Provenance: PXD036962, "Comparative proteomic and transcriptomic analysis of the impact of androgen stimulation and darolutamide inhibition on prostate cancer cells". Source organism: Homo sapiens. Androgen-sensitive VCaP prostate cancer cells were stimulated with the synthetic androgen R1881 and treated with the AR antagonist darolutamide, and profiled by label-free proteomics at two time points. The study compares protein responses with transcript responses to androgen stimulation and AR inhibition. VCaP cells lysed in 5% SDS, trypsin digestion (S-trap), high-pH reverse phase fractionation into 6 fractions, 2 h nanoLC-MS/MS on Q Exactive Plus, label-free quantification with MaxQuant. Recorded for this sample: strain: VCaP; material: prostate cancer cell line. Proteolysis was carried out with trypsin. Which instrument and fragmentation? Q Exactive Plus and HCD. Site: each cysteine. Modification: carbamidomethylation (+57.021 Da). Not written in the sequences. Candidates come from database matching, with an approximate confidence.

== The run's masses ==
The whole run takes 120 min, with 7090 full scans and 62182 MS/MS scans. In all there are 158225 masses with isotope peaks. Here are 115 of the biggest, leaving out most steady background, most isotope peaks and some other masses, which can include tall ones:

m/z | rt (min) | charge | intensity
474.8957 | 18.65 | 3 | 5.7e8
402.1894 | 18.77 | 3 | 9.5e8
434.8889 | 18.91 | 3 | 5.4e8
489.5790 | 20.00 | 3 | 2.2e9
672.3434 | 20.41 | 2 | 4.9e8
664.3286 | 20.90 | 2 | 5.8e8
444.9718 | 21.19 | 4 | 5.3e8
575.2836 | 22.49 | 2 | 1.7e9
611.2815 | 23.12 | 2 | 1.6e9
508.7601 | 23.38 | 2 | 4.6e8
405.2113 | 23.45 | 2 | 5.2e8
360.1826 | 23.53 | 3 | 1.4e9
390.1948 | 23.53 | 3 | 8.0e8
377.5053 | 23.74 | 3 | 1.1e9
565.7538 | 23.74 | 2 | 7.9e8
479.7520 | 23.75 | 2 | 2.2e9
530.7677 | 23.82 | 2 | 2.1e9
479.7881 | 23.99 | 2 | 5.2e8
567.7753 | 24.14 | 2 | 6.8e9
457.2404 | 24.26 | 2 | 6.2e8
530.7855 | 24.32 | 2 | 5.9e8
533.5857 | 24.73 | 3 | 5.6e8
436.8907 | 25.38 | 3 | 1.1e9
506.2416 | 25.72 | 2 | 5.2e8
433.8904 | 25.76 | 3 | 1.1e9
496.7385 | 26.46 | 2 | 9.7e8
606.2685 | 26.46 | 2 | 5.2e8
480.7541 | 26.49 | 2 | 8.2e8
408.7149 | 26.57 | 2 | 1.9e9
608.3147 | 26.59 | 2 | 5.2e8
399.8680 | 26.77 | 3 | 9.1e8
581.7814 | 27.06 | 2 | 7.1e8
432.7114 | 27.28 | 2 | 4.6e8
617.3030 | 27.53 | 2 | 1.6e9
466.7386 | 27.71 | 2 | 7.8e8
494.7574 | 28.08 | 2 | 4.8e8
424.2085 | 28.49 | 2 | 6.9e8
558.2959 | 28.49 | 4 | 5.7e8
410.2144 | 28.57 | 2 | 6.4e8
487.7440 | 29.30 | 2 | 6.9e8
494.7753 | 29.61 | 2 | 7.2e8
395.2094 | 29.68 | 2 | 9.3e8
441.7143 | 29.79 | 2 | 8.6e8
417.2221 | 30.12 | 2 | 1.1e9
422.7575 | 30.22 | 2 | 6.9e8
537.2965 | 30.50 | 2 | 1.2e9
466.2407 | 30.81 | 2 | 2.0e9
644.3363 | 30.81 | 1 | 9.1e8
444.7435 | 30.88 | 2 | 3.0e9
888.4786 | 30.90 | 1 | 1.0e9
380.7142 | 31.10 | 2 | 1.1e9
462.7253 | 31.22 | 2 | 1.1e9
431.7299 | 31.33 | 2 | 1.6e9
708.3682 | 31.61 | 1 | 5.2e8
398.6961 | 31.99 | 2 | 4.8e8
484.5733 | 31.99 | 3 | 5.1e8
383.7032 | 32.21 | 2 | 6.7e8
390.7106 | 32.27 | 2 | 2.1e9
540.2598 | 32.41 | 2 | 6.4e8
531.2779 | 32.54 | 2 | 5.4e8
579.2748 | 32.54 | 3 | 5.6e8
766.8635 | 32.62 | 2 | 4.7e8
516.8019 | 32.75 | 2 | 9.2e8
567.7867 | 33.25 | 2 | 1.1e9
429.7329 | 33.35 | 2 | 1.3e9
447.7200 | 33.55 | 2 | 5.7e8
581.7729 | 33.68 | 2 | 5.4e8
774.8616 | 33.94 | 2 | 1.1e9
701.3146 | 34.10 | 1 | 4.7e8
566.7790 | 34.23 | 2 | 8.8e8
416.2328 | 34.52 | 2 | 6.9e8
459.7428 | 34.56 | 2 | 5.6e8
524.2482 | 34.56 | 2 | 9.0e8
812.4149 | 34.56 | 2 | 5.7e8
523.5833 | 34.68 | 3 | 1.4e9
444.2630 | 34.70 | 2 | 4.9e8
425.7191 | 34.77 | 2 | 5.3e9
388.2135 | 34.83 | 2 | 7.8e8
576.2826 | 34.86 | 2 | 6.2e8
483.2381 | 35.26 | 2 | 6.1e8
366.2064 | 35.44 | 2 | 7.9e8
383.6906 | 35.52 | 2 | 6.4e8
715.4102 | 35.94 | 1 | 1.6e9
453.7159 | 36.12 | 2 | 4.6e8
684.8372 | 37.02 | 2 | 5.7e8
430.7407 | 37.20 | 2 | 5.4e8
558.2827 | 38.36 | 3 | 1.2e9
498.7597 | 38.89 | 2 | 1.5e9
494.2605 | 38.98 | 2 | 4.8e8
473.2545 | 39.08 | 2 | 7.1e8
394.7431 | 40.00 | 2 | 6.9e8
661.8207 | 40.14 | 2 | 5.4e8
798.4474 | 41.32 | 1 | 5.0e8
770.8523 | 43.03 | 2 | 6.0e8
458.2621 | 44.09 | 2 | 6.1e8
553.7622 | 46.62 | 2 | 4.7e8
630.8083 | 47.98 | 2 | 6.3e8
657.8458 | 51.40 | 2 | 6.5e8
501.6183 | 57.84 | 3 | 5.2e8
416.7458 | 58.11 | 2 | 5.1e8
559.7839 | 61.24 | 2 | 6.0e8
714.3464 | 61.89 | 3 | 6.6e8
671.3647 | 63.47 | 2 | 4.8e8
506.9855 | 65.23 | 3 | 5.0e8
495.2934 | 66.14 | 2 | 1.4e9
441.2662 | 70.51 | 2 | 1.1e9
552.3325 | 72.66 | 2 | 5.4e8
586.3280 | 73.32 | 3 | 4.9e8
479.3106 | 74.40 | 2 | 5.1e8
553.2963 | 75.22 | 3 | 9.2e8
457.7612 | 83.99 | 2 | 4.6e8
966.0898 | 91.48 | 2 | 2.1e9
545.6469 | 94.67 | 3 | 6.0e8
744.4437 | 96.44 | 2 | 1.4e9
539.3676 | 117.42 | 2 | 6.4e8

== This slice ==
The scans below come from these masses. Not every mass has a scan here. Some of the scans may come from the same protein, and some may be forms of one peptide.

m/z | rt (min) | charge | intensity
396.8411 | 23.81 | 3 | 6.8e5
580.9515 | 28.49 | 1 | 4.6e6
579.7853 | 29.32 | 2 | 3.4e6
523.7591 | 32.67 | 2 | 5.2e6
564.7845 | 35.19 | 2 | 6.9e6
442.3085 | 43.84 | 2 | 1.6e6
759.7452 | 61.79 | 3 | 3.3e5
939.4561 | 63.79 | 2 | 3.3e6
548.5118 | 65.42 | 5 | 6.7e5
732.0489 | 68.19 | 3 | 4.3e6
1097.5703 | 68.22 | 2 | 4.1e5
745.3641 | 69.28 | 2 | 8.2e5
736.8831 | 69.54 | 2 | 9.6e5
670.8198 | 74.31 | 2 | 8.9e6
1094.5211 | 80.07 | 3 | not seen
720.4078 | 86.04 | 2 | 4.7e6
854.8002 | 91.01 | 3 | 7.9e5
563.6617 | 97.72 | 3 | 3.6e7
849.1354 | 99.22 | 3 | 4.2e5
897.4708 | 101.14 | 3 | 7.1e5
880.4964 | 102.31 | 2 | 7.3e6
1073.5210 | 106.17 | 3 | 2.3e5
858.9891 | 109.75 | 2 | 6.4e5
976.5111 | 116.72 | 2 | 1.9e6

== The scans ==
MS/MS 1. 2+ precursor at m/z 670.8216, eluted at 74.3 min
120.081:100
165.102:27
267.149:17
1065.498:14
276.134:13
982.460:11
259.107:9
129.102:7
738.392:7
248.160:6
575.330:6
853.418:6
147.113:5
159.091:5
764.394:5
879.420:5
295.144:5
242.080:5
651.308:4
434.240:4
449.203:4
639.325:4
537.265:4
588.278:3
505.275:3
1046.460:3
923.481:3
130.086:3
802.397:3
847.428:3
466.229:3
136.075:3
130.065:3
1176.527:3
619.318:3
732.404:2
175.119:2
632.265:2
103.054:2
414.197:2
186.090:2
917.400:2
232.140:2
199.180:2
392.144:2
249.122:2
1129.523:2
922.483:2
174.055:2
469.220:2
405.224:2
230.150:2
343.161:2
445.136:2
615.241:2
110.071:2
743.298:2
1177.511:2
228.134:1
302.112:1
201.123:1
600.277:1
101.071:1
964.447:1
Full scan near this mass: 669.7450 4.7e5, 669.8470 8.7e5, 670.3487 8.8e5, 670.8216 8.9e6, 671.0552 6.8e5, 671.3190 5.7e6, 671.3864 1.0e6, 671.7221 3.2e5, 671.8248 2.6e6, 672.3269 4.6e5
Best match: FQWDLNAW[+31.9898]TK
Confidence: 90%
Protein: Transcription intermediary factor 1-beta (TRIM28, Q13263)
Assigned peaks: 101.071 -> Q immonium, 120.081 -> F immonium, 129.102 -> y1-H2O, 130.086 -> y1-NH3, 147.113 -> y1, 159.091 -> W immonium, 228.134 -> int. LN, 230.150 -> y2-H2O, 248.160 -> y2, 259.107 -> b2-NH3, 276.134 -> b2, 302.112 -> int. WD, 343.161 -> int. DLN, 414.197 -> int. DLNA, 449.203 -> y3-NH3, 466.229 -> y3, 537.265 -> y4, 588.278 -> y9-H2O++, 651.308 -> y5, 764.394 -> y6, 879.420 -> y7, 1065.498 -> y8

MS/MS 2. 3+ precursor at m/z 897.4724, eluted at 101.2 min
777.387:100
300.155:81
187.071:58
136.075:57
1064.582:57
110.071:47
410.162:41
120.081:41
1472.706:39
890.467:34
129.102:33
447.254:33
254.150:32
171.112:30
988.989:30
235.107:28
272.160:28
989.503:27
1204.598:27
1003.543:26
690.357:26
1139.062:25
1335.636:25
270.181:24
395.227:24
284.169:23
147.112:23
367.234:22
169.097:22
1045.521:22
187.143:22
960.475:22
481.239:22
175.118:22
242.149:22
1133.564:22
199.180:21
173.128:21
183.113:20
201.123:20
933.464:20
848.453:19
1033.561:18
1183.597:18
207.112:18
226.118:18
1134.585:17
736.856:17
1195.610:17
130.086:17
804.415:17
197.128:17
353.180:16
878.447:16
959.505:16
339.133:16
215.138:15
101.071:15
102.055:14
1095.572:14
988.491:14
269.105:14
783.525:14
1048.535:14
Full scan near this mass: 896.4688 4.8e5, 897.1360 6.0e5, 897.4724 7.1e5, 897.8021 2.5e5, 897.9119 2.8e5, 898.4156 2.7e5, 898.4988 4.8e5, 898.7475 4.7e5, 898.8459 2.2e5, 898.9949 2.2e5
Best match: EGIISTLGYVAIHMAGVQTGLYMHK picked at isotope +1
Confidence: 99%
Protein: Glucosaminyl-phosphatidylinositol-acyltransferase PIGW (PIGW, Q7Z7B1)
Assigned peaks: 101.071 -> Q immonium, 102.055 -> a1, 110.071 -> H immonium, 129.102 -> y1-H2O, 130.086 -> y1-NH3, 136.075 -> Y immonium, 147.112 -> y1, 187.071 -> b2, 272.160 -> a3, 284.169 -> y2, 300.155 -> b3, 395.227 -> b4-H2O, 447.254 -> int. YVAI, 736.856 -> y13++, 878.447 -> y16++, 960.475 -> y8-NH3, 988.491 -> y18++, 988.989 -> y18++ M+1, 1033.561 -> b10, 1095.572 -> y20++, 1133.564 -> y10, 1139.062 -> y21++, 1195.610 -> y22++, 1204.598 -> y11, 1335.636 -> y12, 1472.706 -> y13

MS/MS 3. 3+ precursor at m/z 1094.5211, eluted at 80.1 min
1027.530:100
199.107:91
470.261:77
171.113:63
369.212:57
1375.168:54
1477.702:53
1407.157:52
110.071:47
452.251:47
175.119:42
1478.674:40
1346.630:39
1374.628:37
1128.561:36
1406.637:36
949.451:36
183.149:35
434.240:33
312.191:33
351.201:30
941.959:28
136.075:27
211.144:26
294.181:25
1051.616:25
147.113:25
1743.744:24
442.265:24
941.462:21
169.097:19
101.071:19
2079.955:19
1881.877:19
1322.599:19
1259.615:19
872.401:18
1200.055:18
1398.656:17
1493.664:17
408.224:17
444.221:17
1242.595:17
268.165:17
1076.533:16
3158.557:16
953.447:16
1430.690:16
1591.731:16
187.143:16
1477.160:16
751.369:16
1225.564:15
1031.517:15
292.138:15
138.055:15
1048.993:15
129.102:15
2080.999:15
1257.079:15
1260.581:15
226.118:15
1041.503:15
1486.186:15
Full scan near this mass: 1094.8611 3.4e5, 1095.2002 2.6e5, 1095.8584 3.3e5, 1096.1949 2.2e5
Best match: TPIGTPAMNMATPTPGHIM[+15.9949]SMTPEQLQAWR
Confidence: 60%
Alternatives: TPIGTPAMNM[+15.9949]ATPTPGHIMSMTPEQLQAWR, 30%
Localization is not certain.
Protein: Splicing factor 3B subunit 1 (SF3B1, O75533)
Assigned peaks for the leading candidate: 101.071 -> Q immonium, 110.071 -> H immonium, 169.097 -> int. PA, 171.113 -> a2, 175.119 -> y1, 183.149 -> int. PI-CO, 199.107 -> b2, 211.144 -> int. PI, 268.165 -> int. PIG, 292.138 -> int. PGH, 294.181 -> b3-H2O, 312.191 -> b3, 351.201 -> b4-H2O, 369.212 -> b4, 442.265 -> a5, 452.251 -> b5-H2O, 470.261 -> b5, 751.369 -> b8-H2O, 872.401 -> y14++, 949.451 -> y16++, 1027.530 -> y8, 1128.561 -> y9, 1200.055 -> y21++, 1242.595 -> y10-NH3, 1257.079 -> y22++, 1259.615 -> y10, 1322.599 -> y23++, 1346.630 -> y11, 1406.637 -> y25++, 1477.160 -> y27-NH3++, 1493.664 -> y12

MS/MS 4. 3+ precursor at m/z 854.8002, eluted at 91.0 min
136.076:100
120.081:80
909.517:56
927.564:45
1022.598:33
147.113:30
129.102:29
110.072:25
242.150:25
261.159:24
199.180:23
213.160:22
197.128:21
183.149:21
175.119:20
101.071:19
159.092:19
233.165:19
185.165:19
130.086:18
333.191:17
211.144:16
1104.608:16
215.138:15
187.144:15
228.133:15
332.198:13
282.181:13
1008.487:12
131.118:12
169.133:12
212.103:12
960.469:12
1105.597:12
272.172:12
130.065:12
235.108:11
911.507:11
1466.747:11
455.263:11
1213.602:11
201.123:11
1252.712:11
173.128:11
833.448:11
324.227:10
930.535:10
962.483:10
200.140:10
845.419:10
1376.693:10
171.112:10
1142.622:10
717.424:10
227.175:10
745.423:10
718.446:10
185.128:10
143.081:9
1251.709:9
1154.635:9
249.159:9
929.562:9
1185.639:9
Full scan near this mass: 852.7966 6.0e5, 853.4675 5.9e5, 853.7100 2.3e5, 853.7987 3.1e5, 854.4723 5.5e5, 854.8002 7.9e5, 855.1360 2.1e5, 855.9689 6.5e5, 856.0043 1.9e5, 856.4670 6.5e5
Best match: AASVRPVLDIYSASGM[+15.9949]PLASLLWK picked at isotope +1
Confidence: 90%
Protein: Vacuolar protein sorting-associated protein 16 homolog (VPS16, Q9H269)
Assigned peaks: 129.102 -> y1-H2O, 130.086 -> y1-NH3, 136.076 -> Y immonium, 143.081 -> b2, 147.113 -> y1, 159.092 -> W immonium, 212.103 -> b3-H2O, 282.181 -> int. PLA, 332.198 -> b7-H2O++, 333.191 -> y2, 455.263 -> b9++, 717.424 -> y6, 909.517 -> b9, 927.564 -> y8, 1022.598 -> b10

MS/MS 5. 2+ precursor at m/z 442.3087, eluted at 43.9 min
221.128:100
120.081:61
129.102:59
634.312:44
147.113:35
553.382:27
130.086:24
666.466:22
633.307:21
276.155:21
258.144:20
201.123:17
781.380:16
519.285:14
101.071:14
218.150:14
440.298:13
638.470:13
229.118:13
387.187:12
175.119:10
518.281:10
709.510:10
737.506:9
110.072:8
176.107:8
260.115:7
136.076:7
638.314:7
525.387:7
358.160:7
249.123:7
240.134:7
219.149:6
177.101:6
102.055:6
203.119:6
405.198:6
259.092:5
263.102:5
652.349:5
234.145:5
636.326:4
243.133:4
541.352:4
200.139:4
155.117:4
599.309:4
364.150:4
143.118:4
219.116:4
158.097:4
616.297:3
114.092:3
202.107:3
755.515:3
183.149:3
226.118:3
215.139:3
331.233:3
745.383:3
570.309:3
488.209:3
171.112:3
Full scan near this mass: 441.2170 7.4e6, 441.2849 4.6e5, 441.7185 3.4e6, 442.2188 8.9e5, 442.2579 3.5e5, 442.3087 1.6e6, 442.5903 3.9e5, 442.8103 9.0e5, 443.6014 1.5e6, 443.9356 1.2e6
Best match: RALVILAK
Confidence: 60%
Assigned peaks: 129.102 -> y1-H2O, 130.086 -> y1-NH3, 147.113 -> y1, 200.139 -> y2-H2O, 201.123 -> y2-NH3, 218.150 -> y2, 331.233 -> y3, 440.298 -> b4, 525.387 -> a5, 553.382 -> b5, 638.470 -> a6, 666.466 -> b6, 709.510 -> a7, 737.506 -> b7

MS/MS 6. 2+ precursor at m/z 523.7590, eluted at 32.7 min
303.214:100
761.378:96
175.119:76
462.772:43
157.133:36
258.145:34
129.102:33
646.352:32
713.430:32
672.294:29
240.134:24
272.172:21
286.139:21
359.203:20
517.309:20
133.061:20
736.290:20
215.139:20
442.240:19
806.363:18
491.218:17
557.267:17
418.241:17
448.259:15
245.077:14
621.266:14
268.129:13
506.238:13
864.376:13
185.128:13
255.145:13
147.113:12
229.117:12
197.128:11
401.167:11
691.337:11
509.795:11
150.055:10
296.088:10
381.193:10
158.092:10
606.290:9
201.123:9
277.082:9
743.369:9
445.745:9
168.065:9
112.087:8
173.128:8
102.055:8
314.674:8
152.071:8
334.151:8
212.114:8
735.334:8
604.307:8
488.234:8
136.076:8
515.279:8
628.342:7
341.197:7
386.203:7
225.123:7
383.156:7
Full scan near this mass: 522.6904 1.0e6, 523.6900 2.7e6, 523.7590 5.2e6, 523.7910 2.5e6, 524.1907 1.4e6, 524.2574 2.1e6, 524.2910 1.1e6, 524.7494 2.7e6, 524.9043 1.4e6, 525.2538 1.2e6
Best match: [+27.9949]-GSIDEVDKR
Confidence: 80%
Protein: 26S proteasome non-ATPase regulatory subunit 13 (PSMD13, Q9UNM6), if the peptide is right
Assigned peaks: 102.055 -> E immonium, 112.087 -> R-NH3 immonium, 158.092 -> y1-NH3, 173.128 -> int. SI-CO, 175.119 -> y1, 201.123 -> int. SI, 229.117 -> int. ID, 245.077 -> int. DE, 258.145 -> a3, 268.129 -> b3-H2O, 286.139 -> b3, 303.214 -> y2, 314.674 -> y5-H2O++, 381.193 -> y6++, 383.156 -> b4-H2O, 401.167 -> b4, 418.241 -> y3, 517.309 -> y4, 628.342 -> y5-H2O, 646.352 -> y5, 743.369 -> y6-H2O, 761.378 -> y6

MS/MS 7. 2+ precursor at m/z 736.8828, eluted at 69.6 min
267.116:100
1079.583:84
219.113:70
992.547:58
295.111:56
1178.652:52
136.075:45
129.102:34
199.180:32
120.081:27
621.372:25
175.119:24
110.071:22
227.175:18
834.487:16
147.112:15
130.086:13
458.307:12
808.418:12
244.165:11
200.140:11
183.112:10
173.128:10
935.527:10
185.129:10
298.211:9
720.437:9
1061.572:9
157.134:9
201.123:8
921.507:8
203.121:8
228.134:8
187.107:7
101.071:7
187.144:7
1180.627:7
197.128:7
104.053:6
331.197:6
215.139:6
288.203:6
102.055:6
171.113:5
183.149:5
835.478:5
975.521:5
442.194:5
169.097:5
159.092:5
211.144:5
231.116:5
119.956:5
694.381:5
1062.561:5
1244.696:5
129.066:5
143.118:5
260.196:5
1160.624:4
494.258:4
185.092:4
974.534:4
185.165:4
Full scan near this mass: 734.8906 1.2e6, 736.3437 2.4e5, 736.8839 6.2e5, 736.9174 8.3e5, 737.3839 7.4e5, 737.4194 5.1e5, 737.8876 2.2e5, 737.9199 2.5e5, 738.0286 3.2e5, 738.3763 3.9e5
Best match: YMVSGTNVYGILR
Confidence: 99%
Protein: GPI-anchor transamidase component GPAA1 (GPAA1, O43292)
Assigned peaks: 104.053 -> M immonium, 136.075 -> Y immonium, 143.118 -> int. GI-CO, 169.097 -> int. VS-H2O, 171.113 -> int. GI, 175.119 -> y1, 187.107 -> int. VS, 199.180 -> int. IL-CO, 203.121 -> int. MV-CO, 227.175 -> int. IL, 231.116 -> int. MV, 267.116 -> a2, 288.203 -> y2, 295.111 -> b2, 458.307 -> y4, 621.372 -> y5, 720.437 -> y6, 834.487 -> y7, 935.527 -> y8, 974.534 -> y9-H2O, 975.521 -> y9-NH3, 992.547 -> y9, 1061.572 -> y10-H2O, 1062.561 -> y10-NH3, 1079.583 -> y10, 1178.652 -> y11

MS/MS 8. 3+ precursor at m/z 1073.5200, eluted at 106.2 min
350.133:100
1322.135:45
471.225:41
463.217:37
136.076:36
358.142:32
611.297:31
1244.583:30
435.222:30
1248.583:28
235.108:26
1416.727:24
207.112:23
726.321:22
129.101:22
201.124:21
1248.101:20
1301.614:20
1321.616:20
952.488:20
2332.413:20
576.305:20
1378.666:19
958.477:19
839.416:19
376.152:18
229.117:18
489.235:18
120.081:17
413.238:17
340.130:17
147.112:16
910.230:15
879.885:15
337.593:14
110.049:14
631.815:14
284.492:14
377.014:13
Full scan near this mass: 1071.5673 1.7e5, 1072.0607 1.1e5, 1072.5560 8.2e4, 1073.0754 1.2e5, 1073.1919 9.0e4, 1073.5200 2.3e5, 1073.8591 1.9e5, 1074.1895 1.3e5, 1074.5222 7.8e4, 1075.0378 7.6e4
Best match: AYDILFGDTPRPAQ[+0.9840]AEDLYEILDSFTEK
Confidence: 70%
Protein: SH3 domain-containing YSC84-like protein 1 (SH3YL1, Q96HL8), if the peptide is right
Assigned peaks: 120.081 -> F immonium, 129.101 -> y1-H2O, 136.076 -> Y immonium, 147.112 -> y1, 201.124 -> int. DI-CO, 207.112 -> a2, 229.117 -> int. DI, 235.108 -> b2, 350.133 -> b3, 435.222 -> a4, 463.217 -> b4, 576.305 -> b5, 611.297 -> y5, 726.321 -> y6, 839.416 -> y7, 952.488 -> y8, 1244.583 -> y10, 1248.583 -> y22++, 1322.135 -> y23++, 1378.666 -> y24++

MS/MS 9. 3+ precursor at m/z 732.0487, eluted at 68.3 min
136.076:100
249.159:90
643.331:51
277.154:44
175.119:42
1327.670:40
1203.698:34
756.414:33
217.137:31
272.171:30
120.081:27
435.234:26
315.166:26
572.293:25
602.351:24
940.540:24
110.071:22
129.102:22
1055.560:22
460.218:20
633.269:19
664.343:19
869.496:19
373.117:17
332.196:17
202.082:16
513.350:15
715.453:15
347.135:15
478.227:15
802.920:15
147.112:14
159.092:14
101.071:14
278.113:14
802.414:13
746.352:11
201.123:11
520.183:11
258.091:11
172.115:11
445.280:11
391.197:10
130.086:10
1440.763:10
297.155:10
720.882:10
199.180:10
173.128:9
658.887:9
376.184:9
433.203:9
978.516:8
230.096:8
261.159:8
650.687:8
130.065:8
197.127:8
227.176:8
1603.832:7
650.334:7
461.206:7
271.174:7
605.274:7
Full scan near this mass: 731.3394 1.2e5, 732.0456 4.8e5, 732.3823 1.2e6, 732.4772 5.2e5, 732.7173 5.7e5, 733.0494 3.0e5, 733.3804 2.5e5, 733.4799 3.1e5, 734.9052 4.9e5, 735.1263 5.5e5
Best match: IYNSIYIGSQDALIAHYPR
Confidence: 99%
Protein: Splicing factor 3B subunit 1 (SF3B1, O75533)
Assigned peaks: 101.071 -> Q immonium, 110.071 -> H immonium, 136.076 -> Y immonium, 173.128 -> int. SI-CO, 175.119 -> y1, 199.180 -> int. LI-CO, 201.123 -> int. SI, 202.082 -> int. NS, 227.176 -> int. LI, 249.159 -> a2, 272.171 -> y2, 277.154 -> b2, 278.113 -> int. YN, 297.155 -> int. NSI-H2O, 315.166 -> int. NSI, 391.197 -> b3, 435.234 -> y3, 460.218 -> b4-H2O, 461.206 -> b4-NH3, 478.227 -> b4, 572.293 -> y4, 643.331 -> y5, 664.343 -> y12++, 720.882 -> y13++, 756.414 -> y6, 802.414 -> y14++, 802.920 -> y14++ M+1, 869.496 -> y7, 940.540 -> y8, 1055.560 -> y9, 1327.670 -> y12, 1440.763 -> y13, 1603.832 -> y14

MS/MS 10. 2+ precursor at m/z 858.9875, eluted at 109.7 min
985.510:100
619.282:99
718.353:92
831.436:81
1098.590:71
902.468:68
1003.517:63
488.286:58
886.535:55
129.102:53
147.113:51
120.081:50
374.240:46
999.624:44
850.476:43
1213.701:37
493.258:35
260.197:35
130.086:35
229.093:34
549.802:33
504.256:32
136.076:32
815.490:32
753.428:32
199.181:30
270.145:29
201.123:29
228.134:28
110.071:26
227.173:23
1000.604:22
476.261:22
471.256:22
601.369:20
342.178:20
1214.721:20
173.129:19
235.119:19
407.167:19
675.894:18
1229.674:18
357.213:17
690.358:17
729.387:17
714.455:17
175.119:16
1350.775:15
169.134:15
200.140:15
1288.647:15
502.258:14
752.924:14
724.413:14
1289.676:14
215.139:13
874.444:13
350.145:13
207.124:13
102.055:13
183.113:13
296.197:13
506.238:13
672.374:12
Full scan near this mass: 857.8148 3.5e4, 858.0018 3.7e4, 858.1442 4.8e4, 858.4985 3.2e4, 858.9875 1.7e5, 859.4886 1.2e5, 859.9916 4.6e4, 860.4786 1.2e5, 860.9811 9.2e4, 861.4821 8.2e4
Best match: [+27.9949]-AIGPHDVLATLLNNLK
Confidence: 90%
Protein: Splicing factor 3B subunit 1 (SF3B1, O75533)
Assigned peaks: 110.071 -> H immonium, 129.102 -> y1-H2O, 130.086 -> y1-NH3, 147.113 -> y1, 199.181 -> int. LL-CO, 200.140 -> int. LN-CO, 207.124 -> int. PH-CO, 215.139 -> int. TL, 227.173 -> int. LL, 228.134 -> int. LN, 229.093 -> int. NN, 235.119 -> int. PH, 260.197 -> y2, 270.145 -> b3, 342.178 -> int. LNN, 350.145 -> int. PHD, 357.213 -> y3-NH3, 374.240 -> y3, 407.167 -> int. GPHD, 471.256 -> y4-NH3, 476.261 -> a5, 488.286 -> y4, 493.258 -> b10-H2O++, 502.258 -> b10++, 504.256 -> b5, 549.802 -> b11-H2O++, 601.369 -> y5, 619.282 -> b6, 672.374 -> b13++, 675.894 -> y12++, 690.358 -> a7, 714.455 -> y6, 718.353 -> b7, 724.413 -> y13++, 729.387 -> b14++, 752.924 -> y14++, 815.490 -> y7, 831.436 -> b8, 850.476 -> precursor-NH3++, 886.535 -> y8, 902.468 -> b9, 985.510 -> b10-H2O, 999.624 -> y9, 1003.517 -> b10, 1098.590 -> b11-H2O, 1213.701 -> y11, 1229.674 -> b12, 1350.775 -> y12

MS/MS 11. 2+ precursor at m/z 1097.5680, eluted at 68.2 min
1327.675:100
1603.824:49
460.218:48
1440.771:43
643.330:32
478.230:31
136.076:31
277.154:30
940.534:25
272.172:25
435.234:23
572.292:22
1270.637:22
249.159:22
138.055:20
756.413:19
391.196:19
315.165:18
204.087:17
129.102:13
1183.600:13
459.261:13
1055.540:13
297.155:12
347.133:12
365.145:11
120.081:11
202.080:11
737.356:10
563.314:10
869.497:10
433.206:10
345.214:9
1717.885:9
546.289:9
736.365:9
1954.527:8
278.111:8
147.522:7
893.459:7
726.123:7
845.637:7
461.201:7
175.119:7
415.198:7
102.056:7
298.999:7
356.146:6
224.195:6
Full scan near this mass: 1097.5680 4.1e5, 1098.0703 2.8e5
The same neutral mass as scan 9, at another charge and at about the same time. Shared peaks include scan 9's y4, y5, y6, y7, y8, y12, y13 and y14.
Best match: IYNSIYIGSQDALIAHYPR
Confidence: 99%
Protein: Splicing factor 3B subunit 1 (SF3B1, O75533)
Assigned peaks: 136.076 -> Y immonium, 175.119 -> y1, 202.080 -> int. NS, 249.159 -> a2, 272.172 -> y2, 277.154 -> b2, 278.111 -> int. YN, 297.155 -> int. NSI-H2O, 315.165 -> int. NSI, 347.133 -> int. YNS-H2O, 365.145 -> int. YNS, 391.196 -> b3, 435.234 -> y3, 460.218 -> b4-H2O, 461.201 -> b4-NH3, 478.230 -> b4, 572.292 -> y4, 643.330 -> y5, 736.365 -> b6-H2O, 737.356 -> b6-NH3, 756.413 -> y6, 869.497 -> y7, 893.459 -> y16-H2O++, 940.534 -> y8, 1327.675 -> y12, 1440.771 -> y13, 1603.824 -> y14

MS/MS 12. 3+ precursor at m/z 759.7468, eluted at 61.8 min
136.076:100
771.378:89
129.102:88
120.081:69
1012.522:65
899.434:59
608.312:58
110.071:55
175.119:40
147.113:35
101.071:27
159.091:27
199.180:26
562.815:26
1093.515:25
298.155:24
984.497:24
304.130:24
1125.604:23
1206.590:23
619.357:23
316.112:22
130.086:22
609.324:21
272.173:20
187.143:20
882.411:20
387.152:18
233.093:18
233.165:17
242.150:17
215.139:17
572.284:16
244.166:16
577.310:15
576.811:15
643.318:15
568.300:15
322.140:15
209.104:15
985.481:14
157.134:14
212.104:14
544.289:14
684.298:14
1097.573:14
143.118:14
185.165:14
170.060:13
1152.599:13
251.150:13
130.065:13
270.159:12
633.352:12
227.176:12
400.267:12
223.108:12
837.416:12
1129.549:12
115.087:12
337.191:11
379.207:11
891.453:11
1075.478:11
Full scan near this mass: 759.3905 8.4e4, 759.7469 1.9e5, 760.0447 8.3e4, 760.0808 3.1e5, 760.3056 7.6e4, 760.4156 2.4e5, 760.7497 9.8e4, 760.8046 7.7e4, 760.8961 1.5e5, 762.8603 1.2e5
Best match: YSALHAKPNGLILQYGTAGFR
Confidence: 99%
Protein: Phosphoacetylglucosamine mutase (PGM3, O95394)
Assigned peaks: 101.071 -> Q immonium, 110.071 -> H immonium, 120.081 -> F immonium, 136.076 -> Y immonium, 175.119 -> y1, 199.180 -> int. LI-CO, 209.104 -> int. HA, 212.104 -> int. PN, 223.108 -> a2, 227.176 -> int. LI, 233.093 -> b2-H2O, 242.150 -> int. LQ, 251.150 -> int. LH, 304.130 -> b3-H2O, 322.140 -> b3, 379.207 -> y3, 544.289 -> a5, 568.300 -> b11-NH3++, 572.284 -> b5, 576.811 -> b11++, 577.310 -> b11++ M+1, 608.312 -> y6, 633.352 -> b12++, 643.318 -> b6, 771.378 -> y7, 882.411 -> y8-NH3, 899.434 -> y8, 1012.522 -> y9, 1125.604 -> y10

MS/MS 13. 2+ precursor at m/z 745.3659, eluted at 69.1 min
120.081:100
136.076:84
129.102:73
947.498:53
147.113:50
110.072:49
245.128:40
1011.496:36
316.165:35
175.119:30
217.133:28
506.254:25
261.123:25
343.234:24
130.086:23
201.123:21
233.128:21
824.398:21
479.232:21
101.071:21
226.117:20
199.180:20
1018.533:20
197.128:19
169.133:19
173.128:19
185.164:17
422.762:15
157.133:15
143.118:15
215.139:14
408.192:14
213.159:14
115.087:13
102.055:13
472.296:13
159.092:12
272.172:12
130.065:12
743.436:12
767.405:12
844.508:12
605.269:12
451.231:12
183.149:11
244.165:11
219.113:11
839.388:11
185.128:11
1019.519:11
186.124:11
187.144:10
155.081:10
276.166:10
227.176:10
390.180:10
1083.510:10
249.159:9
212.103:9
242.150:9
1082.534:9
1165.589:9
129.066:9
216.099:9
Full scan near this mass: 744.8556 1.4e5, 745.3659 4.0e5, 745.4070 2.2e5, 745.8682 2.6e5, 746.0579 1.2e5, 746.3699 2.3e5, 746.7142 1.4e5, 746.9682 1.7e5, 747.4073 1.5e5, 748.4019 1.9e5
Best match: YPFAPM[+15.9949]YGGFPVK
Confidence: 99%
Protein: DGAT1/2-independent enzyme synthesizing storage lipids (TMEM68, Q96MH6)
Assigned peaks: 120.081 -> F immonium, 129.102 -> y1-H2O, 130.086 -> y1-NH3, 136.076 -> Y immonium, 147.113 -> y1, 233.128 -> a2, 261.123 -> b2, 316.165 -> int. PFA, 343.234 -> y3, 390.180 -> b3-H2O, 408.192 -> b3, 451.231 -> a4, 479.232 -> b4, 506.254 -> y9++, 767.405 -> y7, 947.498 -> y9-CH4SO, 1011.496 -> y9, 1018.533 -> y10-CH4SO, 1082.534 -> y10

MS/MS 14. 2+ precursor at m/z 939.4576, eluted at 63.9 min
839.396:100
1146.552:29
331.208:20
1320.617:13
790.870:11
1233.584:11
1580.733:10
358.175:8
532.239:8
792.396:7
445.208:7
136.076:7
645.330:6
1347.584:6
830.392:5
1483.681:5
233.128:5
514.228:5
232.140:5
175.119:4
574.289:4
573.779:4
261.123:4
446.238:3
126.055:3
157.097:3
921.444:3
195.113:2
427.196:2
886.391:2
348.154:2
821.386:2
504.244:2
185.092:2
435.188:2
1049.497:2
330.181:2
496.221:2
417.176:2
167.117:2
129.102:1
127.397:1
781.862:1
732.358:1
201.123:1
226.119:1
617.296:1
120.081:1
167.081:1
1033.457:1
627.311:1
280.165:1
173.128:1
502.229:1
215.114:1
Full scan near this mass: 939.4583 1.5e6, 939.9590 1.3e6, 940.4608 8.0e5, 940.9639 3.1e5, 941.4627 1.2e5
Best match: LSPPYSSPQEFAQDVGR
Confidence: 99%
Protein: Transcription intermediary factor 1-beta (TRIM28, Q13263)
Assigned peaks: 120.081 -> F immonium, 129.102 -> int. VG-CO, 136.076 -> Y immonium, 157.097 -> int. VG, 167.081 -> int. SP-H2O, 167.117 -> int. PP-CO, 173.128 -> a2, 175.119 -> y1, 185.092 -> int. SP, 195.113 -> int. PP, 201.123 -> b2, 215.114 -> y2-NH3, 226.119 -> int. PQ, 232.140 -> y2, 233.128 -> int. PY-CO, 261.123 -> int. PY, 280.165 -> b3-H2O, 331.208 -> y3, 348.154 -> int. PYS, 358.175 -> int. PPY, 435.188 -> int. PYSS, 445.208 -> int. SPPY, 446.238 -> y4, 502.229 -> int. PQEF, 532.239 -> int. PPYSS, 573.779 -> y10++, 574.289 -> y5, 617.296 -> y11++, 627.311 -> b6-H2O, 645.330 -> b6, 732.358 -> b7, 781.862 -> y14-H2O++, 790.870 -> y14++, 792.396 -> y7, 830.392 -> y15-H2O++, 839.396 -> y15++, 921.444 -> y8, 1049.497 -> y9, 1146.552 -> y10, 1233.584 -> b11, 1320.617 -> y12, 1483.681 -> y13, 1580.733 -> y14

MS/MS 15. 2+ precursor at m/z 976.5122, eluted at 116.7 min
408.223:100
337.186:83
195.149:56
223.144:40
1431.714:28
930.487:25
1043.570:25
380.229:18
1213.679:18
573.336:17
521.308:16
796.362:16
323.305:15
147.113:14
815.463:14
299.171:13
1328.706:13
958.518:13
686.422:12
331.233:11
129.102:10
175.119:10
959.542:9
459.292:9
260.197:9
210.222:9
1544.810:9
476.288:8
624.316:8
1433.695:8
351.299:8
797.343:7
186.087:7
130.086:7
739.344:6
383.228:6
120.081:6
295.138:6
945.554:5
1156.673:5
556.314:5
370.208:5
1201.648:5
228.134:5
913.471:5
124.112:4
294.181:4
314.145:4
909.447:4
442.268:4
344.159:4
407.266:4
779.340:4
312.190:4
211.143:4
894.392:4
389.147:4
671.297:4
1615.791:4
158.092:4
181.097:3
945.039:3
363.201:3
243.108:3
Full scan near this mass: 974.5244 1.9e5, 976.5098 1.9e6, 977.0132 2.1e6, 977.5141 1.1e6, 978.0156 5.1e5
Best match: TKENDAHLVEVN[+0.9840]LNNIK
Confidence: 20%
Alternatives: TKENDAHLVEVNLNN[+0.9840]IK, 15%; TKENDAHLVEVNLN[+0.9840]NIK, 15%
Localization is not certain.
Protein: Tropomodulin-3 (TMOD3, Q9NYL9), if the peptide is right
Assigned peaks for the leading candidate: 129.102 -> y1-H2O, 130.086 -> y1-NH3, 147.113 -> y1, 260.197 -> y2, 779.340 -> b7-NH3, 796.362 -> b7, 815.463 -> y7, 909.447 -> b8, 1043.570 -> y9, 1156.673 -> y10

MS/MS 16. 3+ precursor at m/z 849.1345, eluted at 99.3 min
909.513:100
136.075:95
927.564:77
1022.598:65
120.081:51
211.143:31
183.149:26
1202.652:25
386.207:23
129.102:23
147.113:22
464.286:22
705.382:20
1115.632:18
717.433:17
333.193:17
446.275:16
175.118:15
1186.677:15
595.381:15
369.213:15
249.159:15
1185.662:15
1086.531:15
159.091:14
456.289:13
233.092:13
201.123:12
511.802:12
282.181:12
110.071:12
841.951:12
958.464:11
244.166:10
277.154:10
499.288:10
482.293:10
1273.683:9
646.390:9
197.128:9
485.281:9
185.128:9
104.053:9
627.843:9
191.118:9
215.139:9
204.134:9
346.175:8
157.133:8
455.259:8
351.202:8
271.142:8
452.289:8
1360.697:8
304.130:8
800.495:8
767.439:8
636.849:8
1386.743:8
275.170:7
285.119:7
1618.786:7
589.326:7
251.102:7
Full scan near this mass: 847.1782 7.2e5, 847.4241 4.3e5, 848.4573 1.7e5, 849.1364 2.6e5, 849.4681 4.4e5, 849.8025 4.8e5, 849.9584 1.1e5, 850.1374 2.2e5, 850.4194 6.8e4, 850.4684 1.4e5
Best match: AASVRPVLDIYSASGMPLASLLWK
Confidence: 99%
Protein: Vacuolar protein sorting-associated protein 16 homolog (VPS16, Q9H269)
Assigned peaks: 104.053 -> M immonium, 129.102 -> y1-H2O, 136.075 -> Y immonium, 147.113 -> y1, 157.133 -> int. LA-CO, 159.091 -> W immonium, 183.149 -> int. PL-CO, 185.128 -> int. LA, 197.128 -> int. PV, 201.123 -> int. SL, 211.143 -> int. PL, 233.092 -> int. YS-H2O, 249.159 -> int. IY-CO, 251.102 -> int. YS, 277.154 -> int. IY, 282.181 -> int. PLA, 333.193 -> y2, 369.213 -> int. PLAS, 446.275 -> y3, 455.259 -> b9++, 464.286 -> y8++, 482.293 -> int. PLASL, 485.281 -> b5, 511.802 -> b10++, 595.381 -> int. PLASLL, 627.843 -> b12-H2O++, 636.849 -> b12++, 646.390 -> y5, 717.433 -> y6, 909.513 -> b9, 927.564 -> y8, 1022.598 -> b10, 1115.632 -> y10, 1185.662 -> b11, 1202.652 -> y11, 1273.683 -> y12

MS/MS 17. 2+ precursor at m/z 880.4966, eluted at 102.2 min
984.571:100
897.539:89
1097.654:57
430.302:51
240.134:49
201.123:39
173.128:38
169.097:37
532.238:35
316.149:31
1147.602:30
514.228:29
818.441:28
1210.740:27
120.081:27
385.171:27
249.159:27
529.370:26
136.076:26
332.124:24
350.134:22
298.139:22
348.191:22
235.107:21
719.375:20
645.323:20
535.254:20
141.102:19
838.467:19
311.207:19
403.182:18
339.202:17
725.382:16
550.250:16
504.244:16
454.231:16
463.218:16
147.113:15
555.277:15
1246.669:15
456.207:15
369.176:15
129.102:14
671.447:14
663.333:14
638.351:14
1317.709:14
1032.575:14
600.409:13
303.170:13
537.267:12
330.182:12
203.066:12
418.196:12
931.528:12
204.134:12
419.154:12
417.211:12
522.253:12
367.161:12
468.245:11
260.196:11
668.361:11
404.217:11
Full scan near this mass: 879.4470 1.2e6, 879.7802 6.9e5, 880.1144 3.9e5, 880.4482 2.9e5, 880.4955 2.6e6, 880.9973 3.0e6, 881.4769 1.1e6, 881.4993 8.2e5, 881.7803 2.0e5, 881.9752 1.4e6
Best match: SLDSFLLSPEAAVGLLK
Confidence: 99%
Protein: Transportin-3 (TNPO3, Q9Y5L0)
Assigned peaks: 120.081 -> F immonium, 129.102 -> y1-H2O, 147.113 -> y1, 173.128 -> a2, 201.123 -> b2, 203.066 -> int. DS, 235.107 -> int. SF, 260.196 -> y2, 298.139 -> b3-H2O, 316.149 -> b3, 330.182 -> int. SFL-H2O, 332.124 -> int. DSF-H2O, 348.191 -> int. SFL, 350.134 -> int. DSF, 369.176 -> int. PEAA, 385.171 -> b4-H2O, 403.182 -> b4, 430.302 -> y4, 463.218 -> int. LDSF, 468.245 -> int. PEAAV, 522.253 -> a5, 529.370 -> y5, 532.238 -> b5-H2O, 550.250 -> b5, 600.409 -> y6, 645.323 -> b6-H2O, 663.333 -> b6, 671.447 -> y7, 897.539 -> y9, 984.571 -> y10, 1097.654 -> y11, 1210.740 -> y12
Another precursor seems to contribute: LYPAAVDTIVAIMAEGK/2 at m/z 881.48, with 204.134 -> y2, 535.254 -> y5, 719.375 -> y7, 818.441 -> y8, 931.528 -> y9, 1032.575 -> y10, 1147.602 -> y11, 1246.669 -> y12, 1317.709 -> y13

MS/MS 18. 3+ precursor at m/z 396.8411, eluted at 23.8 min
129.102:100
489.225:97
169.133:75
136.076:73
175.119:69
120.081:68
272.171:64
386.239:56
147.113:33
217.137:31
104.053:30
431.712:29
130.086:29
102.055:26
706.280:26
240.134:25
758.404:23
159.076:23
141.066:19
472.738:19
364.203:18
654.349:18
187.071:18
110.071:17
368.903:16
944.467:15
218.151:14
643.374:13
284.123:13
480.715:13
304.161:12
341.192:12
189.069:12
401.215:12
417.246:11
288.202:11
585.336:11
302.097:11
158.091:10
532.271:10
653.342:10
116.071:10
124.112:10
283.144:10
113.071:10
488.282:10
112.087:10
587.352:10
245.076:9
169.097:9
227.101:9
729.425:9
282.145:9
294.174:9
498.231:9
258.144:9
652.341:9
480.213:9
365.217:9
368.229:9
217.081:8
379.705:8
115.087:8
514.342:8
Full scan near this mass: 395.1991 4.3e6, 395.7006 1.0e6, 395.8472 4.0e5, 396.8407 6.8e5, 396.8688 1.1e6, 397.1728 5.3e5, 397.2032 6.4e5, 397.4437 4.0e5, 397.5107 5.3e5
Best match: no confident match

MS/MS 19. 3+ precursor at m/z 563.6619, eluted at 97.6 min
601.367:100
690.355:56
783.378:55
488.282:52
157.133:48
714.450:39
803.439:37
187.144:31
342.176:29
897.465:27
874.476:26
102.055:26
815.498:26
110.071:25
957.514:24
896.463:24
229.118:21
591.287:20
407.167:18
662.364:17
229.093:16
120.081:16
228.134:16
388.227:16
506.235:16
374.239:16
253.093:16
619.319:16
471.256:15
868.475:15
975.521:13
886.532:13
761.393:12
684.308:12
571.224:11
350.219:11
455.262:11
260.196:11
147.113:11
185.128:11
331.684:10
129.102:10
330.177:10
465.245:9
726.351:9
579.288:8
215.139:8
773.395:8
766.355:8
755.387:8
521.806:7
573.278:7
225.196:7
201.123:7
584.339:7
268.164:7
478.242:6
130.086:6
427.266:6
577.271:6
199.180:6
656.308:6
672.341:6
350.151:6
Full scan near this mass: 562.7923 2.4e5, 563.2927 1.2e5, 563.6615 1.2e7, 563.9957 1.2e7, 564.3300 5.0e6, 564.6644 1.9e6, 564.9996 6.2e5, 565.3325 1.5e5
Compared with scan 10, this peptide measures about 28.00 Da lighter. Recurring here: scan 10's y1, y2, y3, y4, y5, y6, y7 and y8. Moved by the same mass: scan 10's b6 to 591.287, b7 to 690.355, b8 to 803.439, b9 to 874.476, b10 to 975.521.
Best match: AIGPHDVLATLLNNLK
Confidence: 99%
Protein: Splicing factor 3B subunit 1 (SF3B1, O75533)
Assigned peaks: 110.071 -> H immonium, 129.102 -> y1-H2O, 130.086 -> y1-NH3, 147.113 -> y1, 157.133 -> a2, 185.128 -> b2, 187.144 -> int. TL-CO, 215.139 -> int. TL, 228.134 -> int. LN, 229.093 -> int. NN, 253.093 -> int. HD, 260.196 -> y2, 268.164 -> int. IGP, 342.176 -> int. LNN, 374.239 -> y3, 407.167 -> int. GPHD, 455.262 -> int. LLNN, 465.245 -> int. HDVL, 471.256 -> y4-NH3, 488.282 -> y4, 573.278 -> b6-H2O, 584.339 -> y5-NH3, 591.287 -> b6, 601.367 -> y5, 662.364 -> a7, 672.341 -> b7-H2O, 690.355 -> b7, 714.450 -> y6, 803.439 -> b8, 815.498 -> y7, 874.476 -> b9, 886.532 -> y8, 957.514 -> b10-H2O, 975.521 -> b10

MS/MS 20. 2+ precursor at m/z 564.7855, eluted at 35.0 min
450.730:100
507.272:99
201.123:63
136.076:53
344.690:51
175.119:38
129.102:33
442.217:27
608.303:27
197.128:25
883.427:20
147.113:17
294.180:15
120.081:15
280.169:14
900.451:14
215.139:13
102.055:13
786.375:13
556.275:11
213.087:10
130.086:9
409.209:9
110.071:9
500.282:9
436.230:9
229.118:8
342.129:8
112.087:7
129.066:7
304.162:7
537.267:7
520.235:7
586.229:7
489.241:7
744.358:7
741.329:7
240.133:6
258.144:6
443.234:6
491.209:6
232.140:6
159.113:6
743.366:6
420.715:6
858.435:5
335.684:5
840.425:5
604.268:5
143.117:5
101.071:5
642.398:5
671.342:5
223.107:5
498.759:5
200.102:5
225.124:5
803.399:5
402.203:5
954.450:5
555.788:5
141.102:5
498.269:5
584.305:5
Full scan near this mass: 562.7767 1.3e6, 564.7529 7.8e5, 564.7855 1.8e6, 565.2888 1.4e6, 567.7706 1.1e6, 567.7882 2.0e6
Best match: DLPDEVRER
Confidence: 99%
Protein: Serine/threonine-protein phosphatase 6 regulatory subunit 3 (PPP6R3, Q5H9R7)
Assigned peaks: 102.055 -> E immonium, 112.087 -> R-NH3 immonium, 175.119 -> y1, 201.123 -> a2, 213.087 -> int. PD, 229.118 -> b2, 280.169 -> y4++, 304.162 -> y2, 335.684 -> y5-H2O++, 342.129 -> int. PDE, 344.690 -> y5++, 402.203 -> y6++, 442.217 -> y7-NH3++, 443.234 -> y3-NH3, 450.730 -> y7++, 498.269 -> y8-H2O++, 498.759 -> y8-NH3++, 507.272 -> y8++, 556.275 -> precursor-NH3++, 671.342 -> y5-NH3, 786.375 -> y6-NH3, 803.399 -> y6, 883.427 -> y7-NH3, 900.451 -> y7, 954.450 -> b8

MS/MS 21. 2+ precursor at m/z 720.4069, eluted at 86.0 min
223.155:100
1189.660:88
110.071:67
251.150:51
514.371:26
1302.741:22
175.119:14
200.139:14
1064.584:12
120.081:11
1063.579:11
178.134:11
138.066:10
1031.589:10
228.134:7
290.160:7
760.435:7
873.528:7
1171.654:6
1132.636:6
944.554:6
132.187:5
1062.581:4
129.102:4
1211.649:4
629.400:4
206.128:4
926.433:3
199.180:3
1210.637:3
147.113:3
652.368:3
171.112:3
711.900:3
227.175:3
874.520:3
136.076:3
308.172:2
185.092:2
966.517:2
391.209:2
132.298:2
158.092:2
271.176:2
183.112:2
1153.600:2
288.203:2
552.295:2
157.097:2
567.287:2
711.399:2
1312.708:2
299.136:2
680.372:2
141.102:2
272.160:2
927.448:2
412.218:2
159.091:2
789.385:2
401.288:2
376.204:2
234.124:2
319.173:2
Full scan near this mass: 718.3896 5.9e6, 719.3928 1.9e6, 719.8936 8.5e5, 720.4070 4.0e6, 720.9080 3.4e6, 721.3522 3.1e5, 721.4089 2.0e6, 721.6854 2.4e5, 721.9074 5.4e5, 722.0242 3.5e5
Best match: HIGTSAIMDLLLR
Confidence: 85%
Alternatives: HIGTSALMDLLLR, 10%
The sequence fits with Ile and with Leu.
Protein: Serine/threonine-protein phosphatase 6 regulatory subunit 3 (PPP6R3, Q5H9R7) (or a close relative)
Assigned peaks for the leading candidate: 110.071 -> H immonium, 158.092 -> y1-NH3, 171.112 -> int. IG, 175.119 -> y1, 199.180 -> int. LL-CO, 223.155 -> a2, 227.175 -> int. LL, 251.150 -> b2, 271.176 -> y2-NH3, 272.160 -> int. IGT, 288.203 -> y2, 290.160 -> b3-H2O, 308.172 -> b3, 391.209 -> b4-H2O, 401.288 -> y3, 514.371 -> y4, 567.287 -> b6, 629.400 -> y5, 680.372 -> b7, 711.399 -> precursor-H2O++, 711.900 -> precursor-NH3++, 760.435 -> y6, 873.528 -> y7, 926.433 -> b9, 944.554 -> y8, 1031.589 -> y9, 1132.636 -> y10, 1171.654 -> y11-H2O, 1189.660 -> y11, 1302.741 -> y12

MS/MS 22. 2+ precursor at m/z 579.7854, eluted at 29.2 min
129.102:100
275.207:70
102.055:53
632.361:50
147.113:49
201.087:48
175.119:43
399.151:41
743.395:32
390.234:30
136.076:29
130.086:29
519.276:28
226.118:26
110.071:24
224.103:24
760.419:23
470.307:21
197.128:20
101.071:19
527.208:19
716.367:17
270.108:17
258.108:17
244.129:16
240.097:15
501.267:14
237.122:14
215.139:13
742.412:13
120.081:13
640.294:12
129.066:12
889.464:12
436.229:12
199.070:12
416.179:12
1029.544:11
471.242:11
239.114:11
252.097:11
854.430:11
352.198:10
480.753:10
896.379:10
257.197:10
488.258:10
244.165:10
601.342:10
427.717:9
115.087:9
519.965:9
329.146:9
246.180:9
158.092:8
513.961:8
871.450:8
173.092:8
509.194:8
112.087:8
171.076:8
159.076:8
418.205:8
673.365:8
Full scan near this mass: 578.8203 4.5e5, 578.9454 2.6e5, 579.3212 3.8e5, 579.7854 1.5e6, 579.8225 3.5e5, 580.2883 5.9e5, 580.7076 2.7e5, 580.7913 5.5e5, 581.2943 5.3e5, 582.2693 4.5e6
Best match: [-17.0265]-QSAEQLEDKK
Confidence: 99%
Protein: Phosphoacetylglucosamine mutase (PGM3, O95394)
Assigned peaks: 101.071 -> Q immonium, 102.055 -> E immonium, 129.102 -> y1-H2O, 130.086 -> y1-NH3, 147.113 -> y1, 159.076 -> int. SA, 171.076 -> a2, 173.092 -> int. AE-CO, 199.070 -> b2, 201.087 -> int. AE, 240.097 -> int. EQ-H2O, 244.129 -> int. DK, 252.097 -> b3-H2O, 257.197 -> y2-H2O, 258.108 -> int. EQ, 270.108 -> b3, 275.207 -> y2, 329.146 -> int. AEQ, 390.234 -> y3, 399.151 -> b4, 416.179 -> int. SAEQ, 436.229 -> y7-H2O++, 480.753 -> y8++, 501.267 -> y4-H2O, 509.194 -> b5-H2O, 519.276 -> y4, 527.208 -> b5, 632.361 -> y5, 640.294 -> b6, 742.412 -> y6-H2O, 743.395 -> y6-NH3, 760.419 -> y6, 871.450 -> y7-H2O, 889.464 -> y7

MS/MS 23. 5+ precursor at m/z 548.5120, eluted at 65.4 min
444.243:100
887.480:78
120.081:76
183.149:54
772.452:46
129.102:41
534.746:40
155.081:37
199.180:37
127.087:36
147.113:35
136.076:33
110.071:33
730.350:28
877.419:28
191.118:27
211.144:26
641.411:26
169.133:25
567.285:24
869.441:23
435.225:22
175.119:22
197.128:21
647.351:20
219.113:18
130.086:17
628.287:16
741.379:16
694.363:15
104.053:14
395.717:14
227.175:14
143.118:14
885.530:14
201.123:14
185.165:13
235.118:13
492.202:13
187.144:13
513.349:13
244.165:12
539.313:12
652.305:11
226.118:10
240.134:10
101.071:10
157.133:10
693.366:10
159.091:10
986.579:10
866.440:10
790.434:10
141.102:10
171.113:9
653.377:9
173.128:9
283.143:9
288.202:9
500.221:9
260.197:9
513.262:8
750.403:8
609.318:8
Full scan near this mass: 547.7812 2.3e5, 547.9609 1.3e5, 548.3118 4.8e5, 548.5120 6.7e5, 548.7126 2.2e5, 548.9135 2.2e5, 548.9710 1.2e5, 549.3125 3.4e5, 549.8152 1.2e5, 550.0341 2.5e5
Best match: GPAPVIHTVLHGDTVTGVTIMQIRPK picked at isotope +1
Confidence: 90%
Protein: Methionyl-tRNA formyltransferase, mitochondrial (MTFMT, Q96DP5)
Assigned peaks: 101.071 -> Q immonium, 104.053 -> M immonium, 110.071 -> H immonium, 127.087 -> a2, 129.102 -> y1-H2O, 130.086 -> y1-NH3, 147.113 -> y1, 155.081 -> b2, 226.118 -> b3, 244.165 -> y2, 513.349 -> y4, 641.411 -> y5, 772.452 -> y6, 885.530 -> y7, 986.579 -> y8

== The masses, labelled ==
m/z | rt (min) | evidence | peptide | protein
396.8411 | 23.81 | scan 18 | no label | -
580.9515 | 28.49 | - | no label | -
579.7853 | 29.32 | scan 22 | [-17.0265]-QSAEQLEDKK | PGM3
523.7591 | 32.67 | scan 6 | [+27.9949]-GSIDEVDKR (uncertain) | PSMD13, if the peptide is right
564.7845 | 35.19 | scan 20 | DLPDEVRER | PPP6R3
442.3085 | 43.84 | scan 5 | RALVILAK (uncertain) | -
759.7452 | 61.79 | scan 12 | YSALHAKPNGLILQYGTAGFR | PGM3
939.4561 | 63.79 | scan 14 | LSPPYSSPQEFAQDVGR | TRIM28
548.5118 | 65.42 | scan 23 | GPAPVIHTVLHGDTVTGVTIMQIRPK picked at isotope +1 | MTFMT
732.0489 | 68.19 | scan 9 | IYNSIYIGSQDALIAHYPR | SF3B1
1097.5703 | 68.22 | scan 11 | IYNSIYIGSQDALIAHYPR | SF3B1
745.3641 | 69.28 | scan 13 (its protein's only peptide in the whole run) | YPFAPM[+15.9949]YGGFPVK | TMEM68 (rests on one peptide)
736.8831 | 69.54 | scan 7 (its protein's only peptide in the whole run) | YMVSGTNVYGILR | GPAA1 (rests on one peptide)
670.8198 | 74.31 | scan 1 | FQWDLNAW[+31.9898]TK | TRIM28
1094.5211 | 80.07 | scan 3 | TPIGTPAMNMATPTPGHIM[+15.9949]SMTPEQLQAWR (site uncertain) | SF3B1
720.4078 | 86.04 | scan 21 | HIGTSAIMDLLLR | PPP6R3 (or a close relative)
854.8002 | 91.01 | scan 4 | AASVRPVLDIYSASGM[+15.9949]PLASLLWK picked at isotope +1 | VPS16
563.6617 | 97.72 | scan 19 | AIGPHDVLATLLNNLK | SF3B1
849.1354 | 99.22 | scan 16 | AASVRPVLDIYSASGMPLASLLWK | VPS16
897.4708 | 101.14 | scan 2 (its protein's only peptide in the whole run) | EGIISTLGYVAIHMAGVQTGLYMHK picked at isotope +1 | PIGW (rests on one peptide)
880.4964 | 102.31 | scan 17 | SLDSFLLSPEAAVGLLK | TNPO3
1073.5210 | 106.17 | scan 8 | AYDILFGDTPRPAQ[+0.9840]AEDLYEILDSFTEK (uncertain) | SH3YL1, if the peptide is right
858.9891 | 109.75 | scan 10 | [+27.9949]-AIGPHDVLATLLNNLK | SF3B1
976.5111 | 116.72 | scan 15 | TKENDAHLVEVN[+0.9840]LNNIK (only a guess) | TMOD3, if the peptide is right

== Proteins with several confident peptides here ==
- Scans 1 and 14: 2 peptides of Transcription intermediary factor 1-beta (TRIM28, Q13263). These scans cover residues 391-400 and 751-767 of its 835 residues.
- Scans 3, 9, 10, 11 and 19: 3 peptides of Splicing factor 3B subunit 1 (SF3B1, O75533). These scans cover residues 358-387, 1087-1102 and 1268-1286 of its 1304 residues.
- Scans 12 and 22: 2 peptides of Phosphoacetylglucosamine mutase (PGM3, O95394). These scans cover residues 9-29 and 389-398 of its 542 residues.
- Scans 20 and 21: 2 peptides of Serine/threonine-protein phosphatase 6 regulatory subunit 3 (PPP6R3, Q5H9R7). These scans cover residues 156-168 and 487-495 of its 873 residues. 1 of the peptides could also come from a close relative.